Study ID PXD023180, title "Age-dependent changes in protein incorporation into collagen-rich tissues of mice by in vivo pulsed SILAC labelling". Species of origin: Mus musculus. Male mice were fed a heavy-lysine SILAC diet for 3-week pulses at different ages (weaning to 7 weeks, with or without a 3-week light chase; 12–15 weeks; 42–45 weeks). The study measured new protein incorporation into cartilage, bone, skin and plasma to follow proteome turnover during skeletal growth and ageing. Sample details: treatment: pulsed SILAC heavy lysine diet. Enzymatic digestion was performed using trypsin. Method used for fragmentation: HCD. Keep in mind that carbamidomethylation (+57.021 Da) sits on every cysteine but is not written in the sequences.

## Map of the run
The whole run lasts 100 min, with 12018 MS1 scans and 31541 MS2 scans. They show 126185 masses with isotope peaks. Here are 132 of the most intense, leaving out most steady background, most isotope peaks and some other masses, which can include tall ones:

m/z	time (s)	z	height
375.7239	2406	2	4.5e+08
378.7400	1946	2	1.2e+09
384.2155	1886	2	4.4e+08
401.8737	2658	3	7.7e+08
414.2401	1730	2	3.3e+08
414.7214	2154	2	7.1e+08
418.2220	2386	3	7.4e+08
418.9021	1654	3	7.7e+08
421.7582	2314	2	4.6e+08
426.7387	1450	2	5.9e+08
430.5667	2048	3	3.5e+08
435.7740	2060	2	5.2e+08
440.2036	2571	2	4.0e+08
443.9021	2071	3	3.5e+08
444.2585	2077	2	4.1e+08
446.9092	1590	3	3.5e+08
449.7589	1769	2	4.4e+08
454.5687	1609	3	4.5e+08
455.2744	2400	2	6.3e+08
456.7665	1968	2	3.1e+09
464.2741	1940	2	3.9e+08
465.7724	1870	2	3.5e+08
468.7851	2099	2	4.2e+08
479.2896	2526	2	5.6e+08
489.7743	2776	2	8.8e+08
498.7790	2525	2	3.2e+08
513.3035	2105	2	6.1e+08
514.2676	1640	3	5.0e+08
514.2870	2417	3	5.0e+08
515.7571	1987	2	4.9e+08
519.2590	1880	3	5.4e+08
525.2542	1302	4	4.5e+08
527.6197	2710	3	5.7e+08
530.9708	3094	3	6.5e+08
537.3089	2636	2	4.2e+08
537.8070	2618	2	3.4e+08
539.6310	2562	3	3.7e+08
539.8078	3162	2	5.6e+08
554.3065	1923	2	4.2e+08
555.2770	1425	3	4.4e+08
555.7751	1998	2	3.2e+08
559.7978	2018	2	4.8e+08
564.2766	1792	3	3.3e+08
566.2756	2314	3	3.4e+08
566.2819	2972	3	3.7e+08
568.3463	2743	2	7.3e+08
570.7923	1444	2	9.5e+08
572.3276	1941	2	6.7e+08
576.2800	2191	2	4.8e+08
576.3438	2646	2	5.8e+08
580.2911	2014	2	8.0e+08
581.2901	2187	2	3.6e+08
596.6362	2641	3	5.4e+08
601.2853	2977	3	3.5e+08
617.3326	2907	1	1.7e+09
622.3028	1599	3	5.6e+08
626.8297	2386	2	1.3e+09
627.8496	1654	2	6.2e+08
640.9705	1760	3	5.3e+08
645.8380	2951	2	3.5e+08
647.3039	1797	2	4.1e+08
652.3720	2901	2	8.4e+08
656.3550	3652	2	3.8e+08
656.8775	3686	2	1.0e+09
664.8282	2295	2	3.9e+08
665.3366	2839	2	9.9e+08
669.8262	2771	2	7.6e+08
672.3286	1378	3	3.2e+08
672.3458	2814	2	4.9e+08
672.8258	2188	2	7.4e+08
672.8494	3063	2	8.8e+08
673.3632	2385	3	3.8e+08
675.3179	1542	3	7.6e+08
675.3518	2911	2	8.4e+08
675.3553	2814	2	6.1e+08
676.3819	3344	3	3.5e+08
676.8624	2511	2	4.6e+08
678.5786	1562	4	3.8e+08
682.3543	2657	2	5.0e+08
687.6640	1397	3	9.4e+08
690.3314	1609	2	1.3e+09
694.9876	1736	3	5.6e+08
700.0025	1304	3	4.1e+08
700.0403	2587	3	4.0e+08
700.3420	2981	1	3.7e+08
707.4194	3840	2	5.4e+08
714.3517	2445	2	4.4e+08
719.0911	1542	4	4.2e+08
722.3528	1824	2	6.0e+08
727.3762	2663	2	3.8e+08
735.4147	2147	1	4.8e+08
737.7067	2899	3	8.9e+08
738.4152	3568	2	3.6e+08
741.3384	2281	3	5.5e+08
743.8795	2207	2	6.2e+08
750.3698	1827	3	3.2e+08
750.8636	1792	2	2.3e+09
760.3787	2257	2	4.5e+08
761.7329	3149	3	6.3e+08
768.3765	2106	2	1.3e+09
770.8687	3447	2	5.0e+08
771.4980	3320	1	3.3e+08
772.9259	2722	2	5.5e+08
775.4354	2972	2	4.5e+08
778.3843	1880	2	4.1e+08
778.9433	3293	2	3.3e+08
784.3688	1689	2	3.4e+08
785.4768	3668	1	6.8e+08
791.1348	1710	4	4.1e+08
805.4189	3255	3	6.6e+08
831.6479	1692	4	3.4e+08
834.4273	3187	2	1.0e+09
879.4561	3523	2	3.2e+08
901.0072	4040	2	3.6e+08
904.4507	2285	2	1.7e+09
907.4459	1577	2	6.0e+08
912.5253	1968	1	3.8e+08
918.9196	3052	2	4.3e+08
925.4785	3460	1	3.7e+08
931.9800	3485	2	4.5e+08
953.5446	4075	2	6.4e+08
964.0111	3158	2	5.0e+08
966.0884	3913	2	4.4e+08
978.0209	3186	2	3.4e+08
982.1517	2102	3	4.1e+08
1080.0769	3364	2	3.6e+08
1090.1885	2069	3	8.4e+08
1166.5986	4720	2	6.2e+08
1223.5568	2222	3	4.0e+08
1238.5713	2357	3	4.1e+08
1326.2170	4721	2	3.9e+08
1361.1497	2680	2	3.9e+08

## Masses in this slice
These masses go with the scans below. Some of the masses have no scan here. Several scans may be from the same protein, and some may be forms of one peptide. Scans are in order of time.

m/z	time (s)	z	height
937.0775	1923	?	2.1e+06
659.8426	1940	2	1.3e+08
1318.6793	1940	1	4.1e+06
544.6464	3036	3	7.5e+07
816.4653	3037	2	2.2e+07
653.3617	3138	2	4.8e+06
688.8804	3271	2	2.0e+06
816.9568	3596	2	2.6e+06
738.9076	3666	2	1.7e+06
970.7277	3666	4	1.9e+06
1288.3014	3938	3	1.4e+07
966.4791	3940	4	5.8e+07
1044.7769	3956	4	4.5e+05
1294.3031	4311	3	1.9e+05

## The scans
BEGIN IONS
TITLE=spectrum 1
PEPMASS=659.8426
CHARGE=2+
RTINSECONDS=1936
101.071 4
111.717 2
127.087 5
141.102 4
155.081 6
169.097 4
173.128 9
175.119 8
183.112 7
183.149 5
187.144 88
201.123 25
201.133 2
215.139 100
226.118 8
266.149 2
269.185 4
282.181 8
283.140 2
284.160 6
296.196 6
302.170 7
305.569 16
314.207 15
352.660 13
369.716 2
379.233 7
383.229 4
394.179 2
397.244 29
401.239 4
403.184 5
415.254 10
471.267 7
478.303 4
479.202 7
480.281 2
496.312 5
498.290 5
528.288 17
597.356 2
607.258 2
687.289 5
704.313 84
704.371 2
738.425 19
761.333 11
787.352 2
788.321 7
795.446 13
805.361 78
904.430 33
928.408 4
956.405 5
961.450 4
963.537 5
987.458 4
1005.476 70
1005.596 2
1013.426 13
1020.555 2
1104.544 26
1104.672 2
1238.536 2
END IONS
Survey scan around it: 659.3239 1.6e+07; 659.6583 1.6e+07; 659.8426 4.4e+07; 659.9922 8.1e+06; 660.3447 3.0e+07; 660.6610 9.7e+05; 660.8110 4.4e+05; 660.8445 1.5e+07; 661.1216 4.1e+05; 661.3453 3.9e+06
Identified fragments: y1 175.119 | y4 479.202 | y5 607.258 | y6 704.313 | y6(2+) 352.660 | y7 805.361 | y7(2+) 403.184 | y8 904.430 | y9 1005.476 | y10 1104.544 | b2 215.139 | b3 314.207 | b4 415.254 | y6-NH3 687.289 | y7-H2O 787.352 | y7-H2O(2+) 394.179 | y9-H2O 987.458 | b3-H2O 296.196 | b4-H2O 397.244 | b5-H2O 496.312 | b6-H2O 597.356 | a2 187.144 | internal-VT-CO 173.128 | internal-VT-H2O 183.112 | internal-VT 201.123 | internal-PQ 226.118 | internal-PQG 283.140 | internal-TVT-H2O 284.160 | internal-TVT 302.170 | internal-VTVT 401.239 | Q immonium 101.071
Possible identities:
1) TLVTVTPQGSCR | 99%
Protein: Cartilage intermediate layer protein 2 (Cilp2, D3Z7H8)

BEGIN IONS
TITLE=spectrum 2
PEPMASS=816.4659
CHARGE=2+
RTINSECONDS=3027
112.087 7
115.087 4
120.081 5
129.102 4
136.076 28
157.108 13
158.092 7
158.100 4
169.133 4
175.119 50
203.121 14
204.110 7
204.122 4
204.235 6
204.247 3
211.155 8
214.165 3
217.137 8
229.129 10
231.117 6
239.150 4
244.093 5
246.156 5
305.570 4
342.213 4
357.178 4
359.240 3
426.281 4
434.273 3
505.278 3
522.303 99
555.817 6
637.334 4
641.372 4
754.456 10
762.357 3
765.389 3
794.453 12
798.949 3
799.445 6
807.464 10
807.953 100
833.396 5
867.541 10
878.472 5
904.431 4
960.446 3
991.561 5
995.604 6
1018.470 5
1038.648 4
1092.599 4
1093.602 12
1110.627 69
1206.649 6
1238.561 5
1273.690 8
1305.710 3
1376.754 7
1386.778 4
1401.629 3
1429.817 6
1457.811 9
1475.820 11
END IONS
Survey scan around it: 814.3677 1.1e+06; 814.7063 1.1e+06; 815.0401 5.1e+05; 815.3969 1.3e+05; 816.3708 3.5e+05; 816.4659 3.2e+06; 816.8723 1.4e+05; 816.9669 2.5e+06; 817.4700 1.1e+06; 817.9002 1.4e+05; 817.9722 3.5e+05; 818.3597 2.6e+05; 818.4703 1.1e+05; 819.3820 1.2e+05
Identified fragments: y1 175.119 | y2 246.156 | y3 359.240 | y4 522.303 | y5 637.334 | y6 765.389 | y7 878.472 | y8 991.561 | y9 1092.599 | y10 1206.649 | y11 1305.710 | y12 1376.754 | y13 1475.820 | b4 426.281 | b6 641.372 | b7 754.456 | b8 867.541 | b8(2+) 434.273 | b9 995.604 | b10 1110.627 | b10(2+) 555.817 | b11 1273.690 | b12 1386.778 | b13 1457.811 | y1-H2O 157.108 | y1-NH3 158.092 | y2-NH3 229.129 | y3-NH3 342.213 | y4-NH3 505.278 | b2-NH3 239.150 | b10-NH3 1093.602 | a13 1429.817 | prec-H2O(2+) 807.464 | prec-NH3(2+) 807.953 | internal-QD 244.093 | internal-LQD 357.178 | R-NH3 immonium 112.087 | Y immonium 136.076
Possible identities:
1) RVAVNTLLQDYLAR | 99%
Protein: Cartilage intermediate layer protein 2 (Cilp2, D3Z7H8)

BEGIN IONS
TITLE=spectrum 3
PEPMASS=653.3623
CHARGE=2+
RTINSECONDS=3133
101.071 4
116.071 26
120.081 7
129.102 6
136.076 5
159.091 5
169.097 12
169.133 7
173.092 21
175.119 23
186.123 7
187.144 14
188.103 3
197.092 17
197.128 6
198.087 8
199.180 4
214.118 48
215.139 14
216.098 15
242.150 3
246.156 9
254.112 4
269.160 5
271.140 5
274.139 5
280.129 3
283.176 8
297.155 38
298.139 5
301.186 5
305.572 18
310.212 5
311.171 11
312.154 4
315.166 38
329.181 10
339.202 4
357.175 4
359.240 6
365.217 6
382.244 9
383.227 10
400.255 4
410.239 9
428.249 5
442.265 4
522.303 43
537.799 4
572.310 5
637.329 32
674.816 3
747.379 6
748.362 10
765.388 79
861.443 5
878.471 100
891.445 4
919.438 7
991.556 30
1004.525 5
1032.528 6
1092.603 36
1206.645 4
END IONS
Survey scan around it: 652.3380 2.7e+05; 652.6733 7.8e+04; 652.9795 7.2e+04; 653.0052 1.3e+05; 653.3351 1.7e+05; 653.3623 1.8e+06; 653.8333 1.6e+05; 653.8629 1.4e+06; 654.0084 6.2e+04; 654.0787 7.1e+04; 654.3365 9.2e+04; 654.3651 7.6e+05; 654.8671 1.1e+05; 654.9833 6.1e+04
Compared with scan 2, this peptide measures about 326.21 Da lighter. Shared peaks include scan 2's y3, y4, y5, y6, y7, y8, y9 and y10. Moved by the same mass: scan 2's b6 to 315.166 (b3 here), b7 to 428.249 (b4 here).
Identified fragments: y1 175.119 | y2 246.156 | y3 359.240 | y4 522.303 | y5 637.329 | y6 765.388 | y7 878.471 | y8 991.556 | y9 1092.603 | y10 1206.645 | b2 214.118 | b3 315.166 | b4 428.249 | y6-H2O 747.379 | y6-NH3 748.362 | y7-NH3 861.443 | y9-H2O(2+) 537.799 | b2-NH3 197.092 | b3-H2O 297.155 | b3-NH3 298.139 | b4-H2O 410.239 | a2 186.123 | a4 400.255 | internal-TL-CO 187.144 | internal-NT-CO 188.103 | internal-TL-H2O 197.128 | internal-NT-H2O 198.087 | internal-TL 215.139 | internal-NT 216.098 | internal-LQ 242.150 | internal-NTL-H2O 311.171 | internal-NTL 329.181 | internal-LQD 357.175 | internal-NTLL 442.265 | Q immonium 101.071 | Y immonium 136.076
Possible identities:
1) VNTLLQDYLAR | 99%
Protein: Cartilage intermediate layer protein 2 (Cilp2, D3Z7H8)

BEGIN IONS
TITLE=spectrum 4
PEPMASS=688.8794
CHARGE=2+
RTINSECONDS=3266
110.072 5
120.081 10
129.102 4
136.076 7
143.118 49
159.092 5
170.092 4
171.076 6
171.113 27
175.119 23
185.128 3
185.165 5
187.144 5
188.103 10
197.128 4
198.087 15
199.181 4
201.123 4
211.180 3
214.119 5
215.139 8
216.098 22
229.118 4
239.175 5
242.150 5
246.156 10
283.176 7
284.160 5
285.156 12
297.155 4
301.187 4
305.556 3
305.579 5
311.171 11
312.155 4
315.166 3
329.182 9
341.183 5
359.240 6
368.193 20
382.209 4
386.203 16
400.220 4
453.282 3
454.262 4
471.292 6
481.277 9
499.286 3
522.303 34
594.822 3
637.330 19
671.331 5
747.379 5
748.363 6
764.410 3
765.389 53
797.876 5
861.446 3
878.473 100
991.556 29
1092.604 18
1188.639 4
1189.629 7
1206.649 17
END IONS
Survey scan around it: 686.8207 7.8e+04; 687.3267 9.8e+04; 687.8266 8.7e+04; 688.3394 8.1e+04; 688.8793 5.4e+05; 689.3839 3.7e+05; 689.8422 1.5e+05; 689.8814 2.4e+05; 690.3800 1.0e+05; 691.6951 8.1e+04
Against scan 3, this peptide measures about 71.03 Da heavier. Shared peaks include that scan's y3, y4, y5, y6, y7, y8, y9 and y10. Shifted by that mass: that scan's b2 to 285.156 (b3 here), b3 to 386.203 (b4 here), b4 to 499.286 (b5 here).
Identified fragments: y1 175.119 | y2 246.156 | y3 359.240 | y4 522.303 | y5 637.330 | y6 765.389 | y7 878.473 | y8 991.556 | y9 1092.604 | y10 1206.649 | b2 171.113 | b3 285.156 | b4 386.203 | b5 499.286 | y6-H2O 747.379 | y6-NH3 748.363 | y7-NH3 861.446 | y10-H2O 1188.639 | y10-NH3 1189.629 | y10-H2O(2+) 594.822 | b4-H2O 368.193 | b5-H2O 481.277 | a2 143.118 | a5 471.292 | internal-LA 185.128 | internal-TL-CO 187.144 | internal-NT-CO 188.103 | internal-TL-H2O 197.128 | internal-NT-H2O 198.087 | internal-VN 214.119 | internal-TL 215.139 | internal-NT 216.098 | internal-LQ 242.150 | internal-VNT-H2O 297.155 | internal-NTL-H2O 311.171 | internal-VNT 315.166 | internal-NTL 329.182 | Y immonium 136.076
Possible identities:
1) AVNTLLQDYLAR | 99%
Protein: Cartilage intermediate layer protein 2 (Cilp2, D3Z7H8)

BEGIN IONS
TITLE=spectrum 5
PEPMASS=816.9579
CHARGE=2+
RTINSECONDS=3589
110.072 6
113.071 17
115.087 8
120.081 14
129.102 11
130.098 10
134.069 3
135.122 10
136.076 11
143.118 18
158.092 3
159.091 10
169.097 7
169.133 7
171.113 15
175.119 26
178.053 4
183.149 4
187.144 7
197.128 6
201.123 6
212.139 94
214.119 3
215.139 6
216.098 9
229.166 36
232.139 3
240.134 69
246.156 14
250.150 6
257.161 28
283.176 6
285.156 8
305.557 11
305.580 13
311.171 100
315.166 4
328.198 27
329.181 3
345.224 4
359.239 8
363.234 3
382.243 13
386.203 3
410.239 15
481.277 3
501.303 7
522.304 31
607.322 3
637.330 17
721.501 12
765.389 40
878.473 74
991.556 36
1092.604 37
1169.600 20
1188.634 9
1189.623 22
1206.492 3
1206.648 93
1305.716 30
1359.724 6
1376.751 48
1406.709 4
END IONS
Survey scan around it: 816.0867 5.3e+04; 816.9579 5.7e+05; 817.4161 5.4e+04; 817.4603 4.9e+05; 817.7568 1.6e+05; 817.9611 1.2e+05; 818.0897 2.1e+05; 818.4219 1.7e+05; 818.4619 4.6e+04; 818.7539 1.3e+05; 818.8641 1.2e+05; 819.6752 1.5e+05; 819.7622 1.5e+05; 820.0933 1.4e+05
Relative to scan 2, the neutral mass is about 0.98 Da heavier. The peaks in common include that scan's y5, y6, y7, y8, y9, y10, y11 and y12.
Identified fragments: y1 175.119 | y2 246.156 | y3 359.239 | y4 522.304 | y5 637.330 | y6 765.389 | y7 878.473 | y8 991.556 | y9 1092.604 | y10 1206.648 | y11 1305.716 | y12 1376.751 | b2 257.161 | b3 328.198 | y1-NH3 158.092 | y10-H2O 1188.634 | y10-NH3 1189.623 | y12-NH3 1359.724 | b2-NH3 240.134 | b3-NH3 311.171 | b4-NH3 410.239 | a1 130.098 | a2 229.166 | internal-VA-CO 143.118 | internal-VA 171.113 | internal-TL-CO 187.144 | internal-TL-H2O 197.128 | internal-VN 214.119 | internal-TL 215.139 | internal-NT 216.098 | internal-AVN 285.156 | internal-VNT 315.166 | internal-NTL 329.181 | internal-AVNT 386.203 | Y immonium 136.076
Possible identities:
1) R[+0.9840]VAVNTLLQDYLAR | 90%
Protein: Cartilage intermediate layer protein 2 (Cilp2, D3Z7H8)

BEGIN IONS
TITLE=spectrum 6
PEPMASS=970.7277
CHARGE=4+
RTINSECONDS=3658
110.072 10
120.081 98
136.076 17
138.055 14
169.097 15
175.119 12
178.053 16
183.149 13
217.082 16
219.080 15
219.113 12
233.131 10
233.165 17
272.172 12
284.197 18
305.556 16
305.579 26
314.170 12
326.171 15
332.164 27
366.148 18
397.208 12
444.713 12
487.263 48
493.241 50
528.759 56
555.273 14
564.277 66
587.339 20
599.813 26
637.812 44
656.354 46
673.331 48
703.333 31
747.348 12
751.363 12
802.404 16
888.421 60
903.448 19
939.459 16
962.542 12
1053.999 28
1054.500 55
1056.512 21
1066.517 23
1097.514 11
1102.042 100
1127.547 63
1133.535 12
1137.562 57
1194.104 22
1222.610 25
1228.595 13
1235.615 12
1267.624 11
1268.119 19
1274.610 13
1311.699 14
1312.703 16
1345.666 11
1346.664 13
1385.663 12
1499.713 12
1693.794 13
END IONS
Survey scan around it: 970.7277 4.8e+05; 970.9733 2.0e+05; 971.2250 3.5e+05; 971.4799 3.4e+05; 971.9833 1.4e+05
Identified fragments: y1 175.119 | y2 272.172 | y4 487.263 | y6 703.333 | y7 802.404 | y8 903.448 | y9 1066.517 | y11 1222.610 | y12 1385.663 | y13 1499.713 | y15 1693.794 | y17(2+) 939.459 | y20(2+) 1102.042 | y21(2+) 1137.562 | y22(2+) 1194.104 | y23(2+) 1267.624 | b9 888.421 | b9(2+) 444.713 | b10(2+) 493.241 | b11 1056.512 | b11(2+) 528.759 | b12 1127.547 | b12(2+) 564.277 | b13 1274.610 | b13(2+) 637.812 | b14 1345.666 | b14(2+) 673.331 | y23-CH4SO(2+) 1235.615 | b12-H2O(2+) 555.273 | internal-PA 169.097 | internal-TD 217.082 | internal-AM[+15.9949] 219.080 | internal-AF 219.113 | internal-PLD 326.171 | internal-AM[+15.9949]L 332.164 | internal-FAM[+15.9949] 366.148 | internal-APLD 397.208 | H immonium 110.072 | F immonium 120.081 | Y immonium 136.076 | y23(2+) iso1 1268.119 | b14 iso1 1346.664
Possible identities:
1) HPPLAAADDPAAFAM[+15.9949]LAPLDALGHNYGVYTVTDQSPR isolated at M+1 | 99%
Protein: Cartilage intermediate layer protein 2 (Cilp2, D3Z7H8)

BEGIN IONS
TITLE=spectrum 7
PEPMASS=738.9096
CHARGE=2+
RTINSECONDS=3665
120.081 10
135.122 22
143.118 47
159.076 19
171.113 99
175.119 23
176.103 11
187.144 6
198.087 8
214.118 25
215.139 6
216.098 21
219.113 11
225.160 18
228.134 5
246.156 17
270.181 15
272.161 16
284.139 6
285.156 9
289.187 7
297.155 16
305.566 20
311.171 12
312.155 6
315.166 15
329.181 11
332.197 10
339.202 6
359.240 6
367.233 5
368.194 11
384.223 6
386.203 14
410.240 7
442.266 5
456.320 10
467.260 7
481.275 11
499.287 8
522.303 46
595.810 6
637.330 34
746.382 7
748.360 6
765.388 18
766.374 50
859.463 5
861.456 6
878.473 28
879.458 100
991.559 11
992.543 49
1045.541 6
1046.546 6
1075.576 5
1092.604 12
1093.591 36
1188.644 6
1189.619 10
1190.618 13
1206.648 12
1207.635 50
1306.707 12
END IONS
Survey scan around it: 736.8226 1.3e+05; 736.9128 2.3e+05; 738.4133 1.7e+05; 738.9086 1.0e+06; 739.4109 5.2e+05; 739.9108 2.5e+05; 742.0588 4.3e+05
Compared with scan 5, the neutral mass is about 156.10 Da lighter. The peaks in common include that scan's y1, y2, y3, y4 and y5.
Identified fragments: y1 175.119 | y2 246.156 | y3 359.240 | y4 522.303 | y5 637.330 | y6 766.374 | y7 879.458 | y8 992.543 | y9 1093.591 | y10 1207.635 | y11 1306.707 | b2 171.113 | b3 270.181 | b4 384.223 | y6-H2O 748.360 | y9-H2O 1075.576 | y10-H2O 1189.619 | y10-NH3(2+) 595.810 | b5-H2O 467.260 | a2 143.118 | internal-TL-CO 187.144 | internal-NT-H2O 198.087 | internal-VN 214.118 | internal-TL 215.139 | internal-NT 216.098 | internal-AVN 285.156 | internal-VNT-H2O 297.155 | internal-NTL-H2O 311.171 | internal-VNT 315.166 | internal-NTL 329.181 | internal-AVNT 386.203 | internal-NTLL 442.266 | y10-H2O iso1 1190.618
Possible identities:
1) VAVNTLLQ[+0.9840]DYLAR | 98%
Protein: Cartilage intermediate layer protein 2 (Cilp2, D3Z7H8)

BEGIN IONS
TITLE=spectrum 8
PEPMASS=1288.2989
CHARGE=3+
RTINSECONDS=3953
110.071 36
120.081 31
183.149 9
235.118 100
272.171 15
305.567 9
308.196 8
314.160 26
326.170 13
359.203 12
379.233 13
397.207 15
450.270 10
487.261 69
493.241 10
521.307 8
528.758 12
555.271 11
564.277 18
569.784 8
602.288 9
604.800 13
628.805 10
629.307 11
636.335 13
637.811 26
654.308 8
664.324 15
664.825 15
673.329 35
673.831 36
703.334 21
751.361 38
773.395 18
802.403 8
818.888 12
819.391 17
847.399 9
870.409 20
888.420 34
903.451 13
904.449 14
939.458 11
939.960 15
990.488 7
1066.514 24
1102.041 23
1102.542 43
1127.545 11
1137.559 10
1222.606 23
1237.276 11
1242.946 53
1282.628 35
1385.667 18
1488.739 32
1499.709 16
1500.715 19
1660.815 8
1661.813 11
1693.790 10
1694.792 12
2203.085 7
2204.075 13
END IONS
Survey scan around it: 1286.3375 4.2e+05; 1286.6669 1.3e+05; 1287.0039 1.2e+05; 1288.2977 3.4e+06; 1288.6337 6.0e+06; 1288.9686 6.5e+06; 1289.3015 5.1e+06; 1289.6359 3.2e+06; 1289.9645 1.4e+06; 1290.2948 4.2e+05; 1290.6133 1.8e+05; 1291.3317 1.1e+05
Identified fragments: y2 272.171 | y3 359.203 | y4 487.261 | y5 602.288 | y6 703.334 | y7 802.403 | y8 903.451 | y9 1066.514 | y11 1222.606 | y12 1385.667 | y13 1499.709 | y14(2+) 818.888 | y15 1693.790 | y15(2+) 847.399 | y17(2+) 939.458 | y20 2203.085 | y20(2+) 1102.041 | y21(2+) 1137.559 | b2 235.118 | b8 773.395 | b9 888.420 | b10(2+) 493.241 | b11(2+) 528.758 | b12 1127.545 | b12(2+) 564.277 | b13(2+) 637.811 | b14(2+) 673.329 | b17 1660.815 | b3-H2O 314.160 | b9-H2O 870.409 | b12-H2O(2+) 555.271 | b13-H2O(2+) 628.805 | b14-H2O(2+) 664.324 | prec-NH3(3+) 1282.628 | internal-PPL 308.196 | internal-PLD 326.170 | internal-PPLA 379.233 | internal-APLD 397.207 | internal-PPLAA 450.270 | internal-PPLAAA 521.307 | H immonium 110.071 | F immonium 120.081 | b13-H2O(2+) iso1 629.307 | b14-H2O(2+) iso1 664.825 | b14(2+) iso1 673.831 | y14(2+) iso1 819.391 | y8 iso1 904.449 | y17(2+) iso1 939.960 | y20(2+) iso1 1102.542 | y13 iso1 1500.715 | b17 iso1 1661.813 | y15 iso1 1694.792 | y20 iso1 2204.075
Possible identities:
1) HPPLAAADDPAAFAMLAPLDALGHNYGVYTVTDQSPR | 99%
Protein: Cartilage intermediate layer protein 2 (Cilp2, D3Z7H8)

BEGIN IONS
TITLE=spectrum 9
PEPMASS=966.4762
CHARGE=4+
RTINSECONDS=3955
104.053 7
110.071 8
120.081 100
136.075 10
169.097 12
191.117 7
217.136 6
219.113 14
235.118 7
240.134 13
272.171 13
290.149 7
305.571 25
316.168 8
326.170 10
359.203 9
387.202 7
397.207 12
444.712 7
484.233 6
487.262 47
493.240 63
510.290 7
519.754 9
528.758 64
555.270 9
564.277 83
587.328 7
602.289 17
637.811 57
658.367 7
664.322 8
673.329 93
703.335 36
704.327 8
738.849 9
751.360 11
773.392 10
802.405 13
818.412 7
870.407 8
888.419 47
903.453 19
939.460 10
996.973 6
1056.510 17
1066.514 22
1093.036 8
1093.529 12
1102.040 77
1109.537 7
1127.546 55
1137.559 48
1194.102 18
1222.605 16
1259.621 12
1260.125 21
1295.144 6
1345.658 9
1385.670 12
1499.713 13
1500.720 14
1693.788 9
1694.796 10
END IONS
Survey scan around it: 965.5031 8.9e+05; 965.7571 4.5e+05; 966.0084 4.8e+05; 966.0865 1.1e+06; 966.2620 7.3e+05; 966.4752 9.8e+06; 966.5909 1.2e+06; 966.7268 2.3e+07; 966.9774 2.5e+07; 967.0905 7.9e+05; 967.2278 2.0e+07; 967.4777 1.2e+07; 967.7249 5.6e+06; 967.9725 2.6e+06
Same neutral mass as scan 8, in a different charge state and at about the same time. Shared peaks include scan 8's y9, y11, y12, y13, y15, y17(2+), y20(2+) and y21(2+).
Identified fragments: y2 272.171 | y3 359.203 | y4 487.262 | y5 602.289 | y6 703.335 | y7 802.405 | y8 903.453 | y9 1066.514 | y11 1222.605 | y12 1385.670 | y13 1499.713 | y15 1693.788 | y17(2+) 939.460 | y18(2+) 996.973 | y20(2+) 1102.040 | y21(2+) 1137.559 | y22(2+) 1194.102 | y23(2+) 1259.621 | y24(2+) 1295.144 | b2 235.118 | b6 587.328 | b7 658.367 | b8 773.392 | b8(2+) 387.202 | b9 888.419 | b9(2+) 444.712 | b10(2+) 493.240 | b11 1056.510 | b11(2+) 528.758 | b12 1127.546 | b12(2+) 564.277 | b13(2+) 637.811 | b14 1345.658 | b14(2+) 673.329 | b15(2+) 738.849 | y20-H2O(2+) 1093.036 | y20-NH3(2+) 1093.529 | b9-H2O 870.407 | b10-H2O(2+) 484.233 | b11-H2O(2+) 519.754 | b12-H2O 1109.537 | b12-H2O(2+) 555.270 | b14-H2O(2+) 664.322 | internal-PA 169.097 | internal-AF-CO 191.117 | internal-AF 219.113 | internal-PAA 240.134 | internal-AAF 290.149 | internal-AML 316.168 | internal-PLD 326.170 | internal-APLD 397.207 | internal-PLDAL 510.290 | M immonium 104.053 | H immonium 110.071 | F immonium 120.081 | Y immonium 136.075 | y6 iso1 704.327 | y23(2+) iso1 1260.125 | y13 iso1 1500.720 | y15 iso1 1694.796
Possible identities:
1) HPPLAAADDPAAFAMLAPLDALGHNYGVYTVTDQSPR | 99%
Protein: Cartilage intermediate layer protein 2 (Cilp2, D3Z7H8)

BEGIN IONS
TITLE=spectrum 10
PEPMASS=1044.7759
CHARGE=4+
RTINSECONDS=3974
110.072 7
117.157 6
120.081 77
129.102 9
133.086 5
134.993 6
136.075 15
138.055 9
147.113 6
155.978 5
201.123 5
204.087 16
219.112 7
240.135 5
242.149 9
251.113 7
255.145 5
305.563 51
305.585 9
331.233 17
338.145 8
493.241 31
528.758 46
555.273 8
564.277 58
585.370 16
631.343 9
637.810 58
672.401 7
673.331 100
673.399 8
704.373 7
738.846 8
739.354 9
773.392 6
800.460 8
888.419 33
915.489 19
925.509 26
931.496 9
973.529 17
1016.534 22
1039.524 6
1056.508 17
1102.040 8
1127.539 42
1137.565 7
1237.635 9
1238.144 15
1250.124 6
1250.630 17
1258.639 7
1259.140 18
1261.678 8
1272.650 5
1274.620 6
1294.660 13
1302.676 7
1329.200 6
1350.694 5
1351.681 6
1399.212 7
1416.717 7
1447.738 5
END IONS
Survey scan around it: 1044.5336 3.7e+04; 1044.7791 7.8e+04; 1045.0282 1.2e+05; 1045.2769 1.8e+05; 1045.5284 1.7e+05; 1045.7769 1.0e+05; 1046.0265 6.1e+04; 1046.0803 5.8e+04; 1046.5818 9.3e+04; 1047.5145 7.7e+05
Identified fragments: y1 147.113 | y3 331.233 | y5 585.370 | y6 672.401 | y7 800.460 | y8 915.489 | y9 1016.534 | y23(2+) 1258.639 | y25(2+) 1350.694 | b8 773.392 | b9 888.419 | b10(2+) 493.241 | b11 1056.508 | b11(2+) 528.758 | b12 1127.539 | b12(2+) 564.277 | b13 1274.620 | b13(2+) 637.810 | b14(2+) 673.331 | b15(2+) 738.846 | y1-H2O 129.102 | y2-NH3 201.123 | y23-NH3(2+) 1250.124 | b12-H2O(2+) 555.273 | internal-AF 219.112 | internal-PAA 240.135 | internal-ALG 242.149 | internal-PR[+0.9840] 255.145 | H immonium 110.072 | F immonium 120.081 | Y immonium 136.075 | b15(2+) iso1 739.354 | y23-NH3(2+) iso1 1250.630 | y23(2+) iso1 1259.140
Possible identities:
1) HPPLAAADDPAAFAMLAPLDALGHNYGVYTVTDQSPR[+0.9840]LAK | 40%
2) something else | 60%
Protein: Cartilage intermediate layer protein 2 (Cilp2, D3Z7H8), if the peptide is right

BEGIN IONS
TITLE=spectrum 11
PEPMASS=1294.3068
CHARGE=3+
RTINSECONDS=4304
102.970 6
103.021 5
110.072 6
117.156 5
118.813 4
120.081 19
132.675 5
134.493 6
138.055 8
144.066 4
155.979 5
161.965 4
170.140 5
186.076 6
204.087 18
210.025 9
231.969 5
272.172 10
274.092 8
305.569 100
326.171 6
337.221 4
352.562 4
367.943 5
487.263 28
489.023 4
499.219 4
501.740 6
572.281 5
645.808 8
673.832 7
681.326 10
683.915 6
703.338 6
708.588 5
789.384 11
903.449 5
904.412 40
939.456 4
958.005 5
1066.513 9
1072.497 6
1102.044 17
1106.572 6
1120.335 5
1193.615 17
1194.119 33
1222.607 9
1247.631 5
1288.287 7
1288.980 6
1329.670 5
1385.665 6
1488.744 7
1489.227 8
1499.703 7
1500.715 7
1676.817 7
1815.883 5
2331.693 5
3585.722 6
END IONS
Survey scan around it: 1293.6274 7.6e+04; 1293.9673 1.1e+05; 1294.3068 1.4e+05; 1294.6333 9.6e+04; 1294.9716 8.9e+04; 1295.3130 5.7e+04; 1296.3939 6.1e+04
Identified fragments: y2 272.172 | y4 487.263 | y6 703.338 | y8 903.449 | y9 1066.513 | y11 1222.607 | y12 1385.665 | y13 1499.703 | y17(2+) 939.456 | y20(2+) 1102.044 | y22(2+) 1194.119 | b8 789.384 | b9 904.412 | b11 1072.497 | b12(2+) 572.281 | b13(2+) 645.808 | b14(2+) 681.326 | b17 1676.817 | b25(2+) 1247.631 | b29(2+) 1488.744 | internal-PLD 326.171 | H immonium 110.072 | F immonium 120.081 | b29(2+) iso1 1489.227 | y13 iso1 1500.715
Possible identities:
1) HPP[+15.9949]LAAADDPAAFAMLAPLDALGHNYGVYTVTDQSPR isolated at M+2 | 45%
2) HP[+15.9949]PLAAADDPAAFAMLAPLDALGHNYGVYTVTDQSPR isolated at M+2 | 45%
3) something else | 10%
Protein: Cartilage intermediate layer protein 2 (Cilp2, D3Z7H8)

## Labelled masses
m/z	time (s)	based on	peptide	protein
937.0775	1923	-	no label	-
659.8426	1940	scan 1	TLVTVTPQGSCR	Cilp2
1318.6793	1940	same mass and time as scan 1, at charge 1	TLVTVTPQGSCR	Cilp2
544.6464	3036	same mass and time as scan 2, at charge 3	RVAVNTLLQDYLAR	Cilp2
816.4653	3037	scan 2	RVAVNTLLQDYLAR	Cilp2
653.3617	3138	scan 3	VNTLLQDYLAR	Cilp2
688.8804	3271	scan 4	AVNTLLQDYLAR	Cilp2
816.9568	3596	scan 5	R[+0.9840]VAVNTLLQDYLAR	Cilp2
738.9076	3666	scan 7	VAVNTLLQ[+0.9840]DYLAR	Cilp2
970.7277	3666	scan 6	HPPLAAADDPAAFAM[+15.9949]LAPLDALGHNYGVYTVTDQSPR isolated at M+1	Cilp2
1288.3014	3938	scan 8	HPPLAAADDPAAFAMLAPLDALGHNYGVYTVTDQSPR	Cilp2
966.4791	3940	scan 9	HPPLAAADDPAAFAMLAPLDALGHNYGVYTVTDQSPR	Cilp2
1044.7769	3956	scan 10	HPPLAAADDPAAFAMLAPLDALGHNYGVYTVTDQSPR[+0.9840]LAK (only a guess)	Cilp2, if the peptide is right
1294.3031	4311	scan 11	HPP[+15.9949]LAAADDPAAFAMLAPLDALGHNYGVYTVTDQSPR isolated at M+2 (site uncertain)	Cilp2

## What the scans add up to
- Scans 1, 2, 3, 4, 5, 6, 7, 8, 9 and 11: 6 peptides of Cartilage intermediate layer protein 2 (Cilp2, D3Z7H8). These scans cover residues 1014-1076 of its 1162 residues. Scan 10 may belong here too.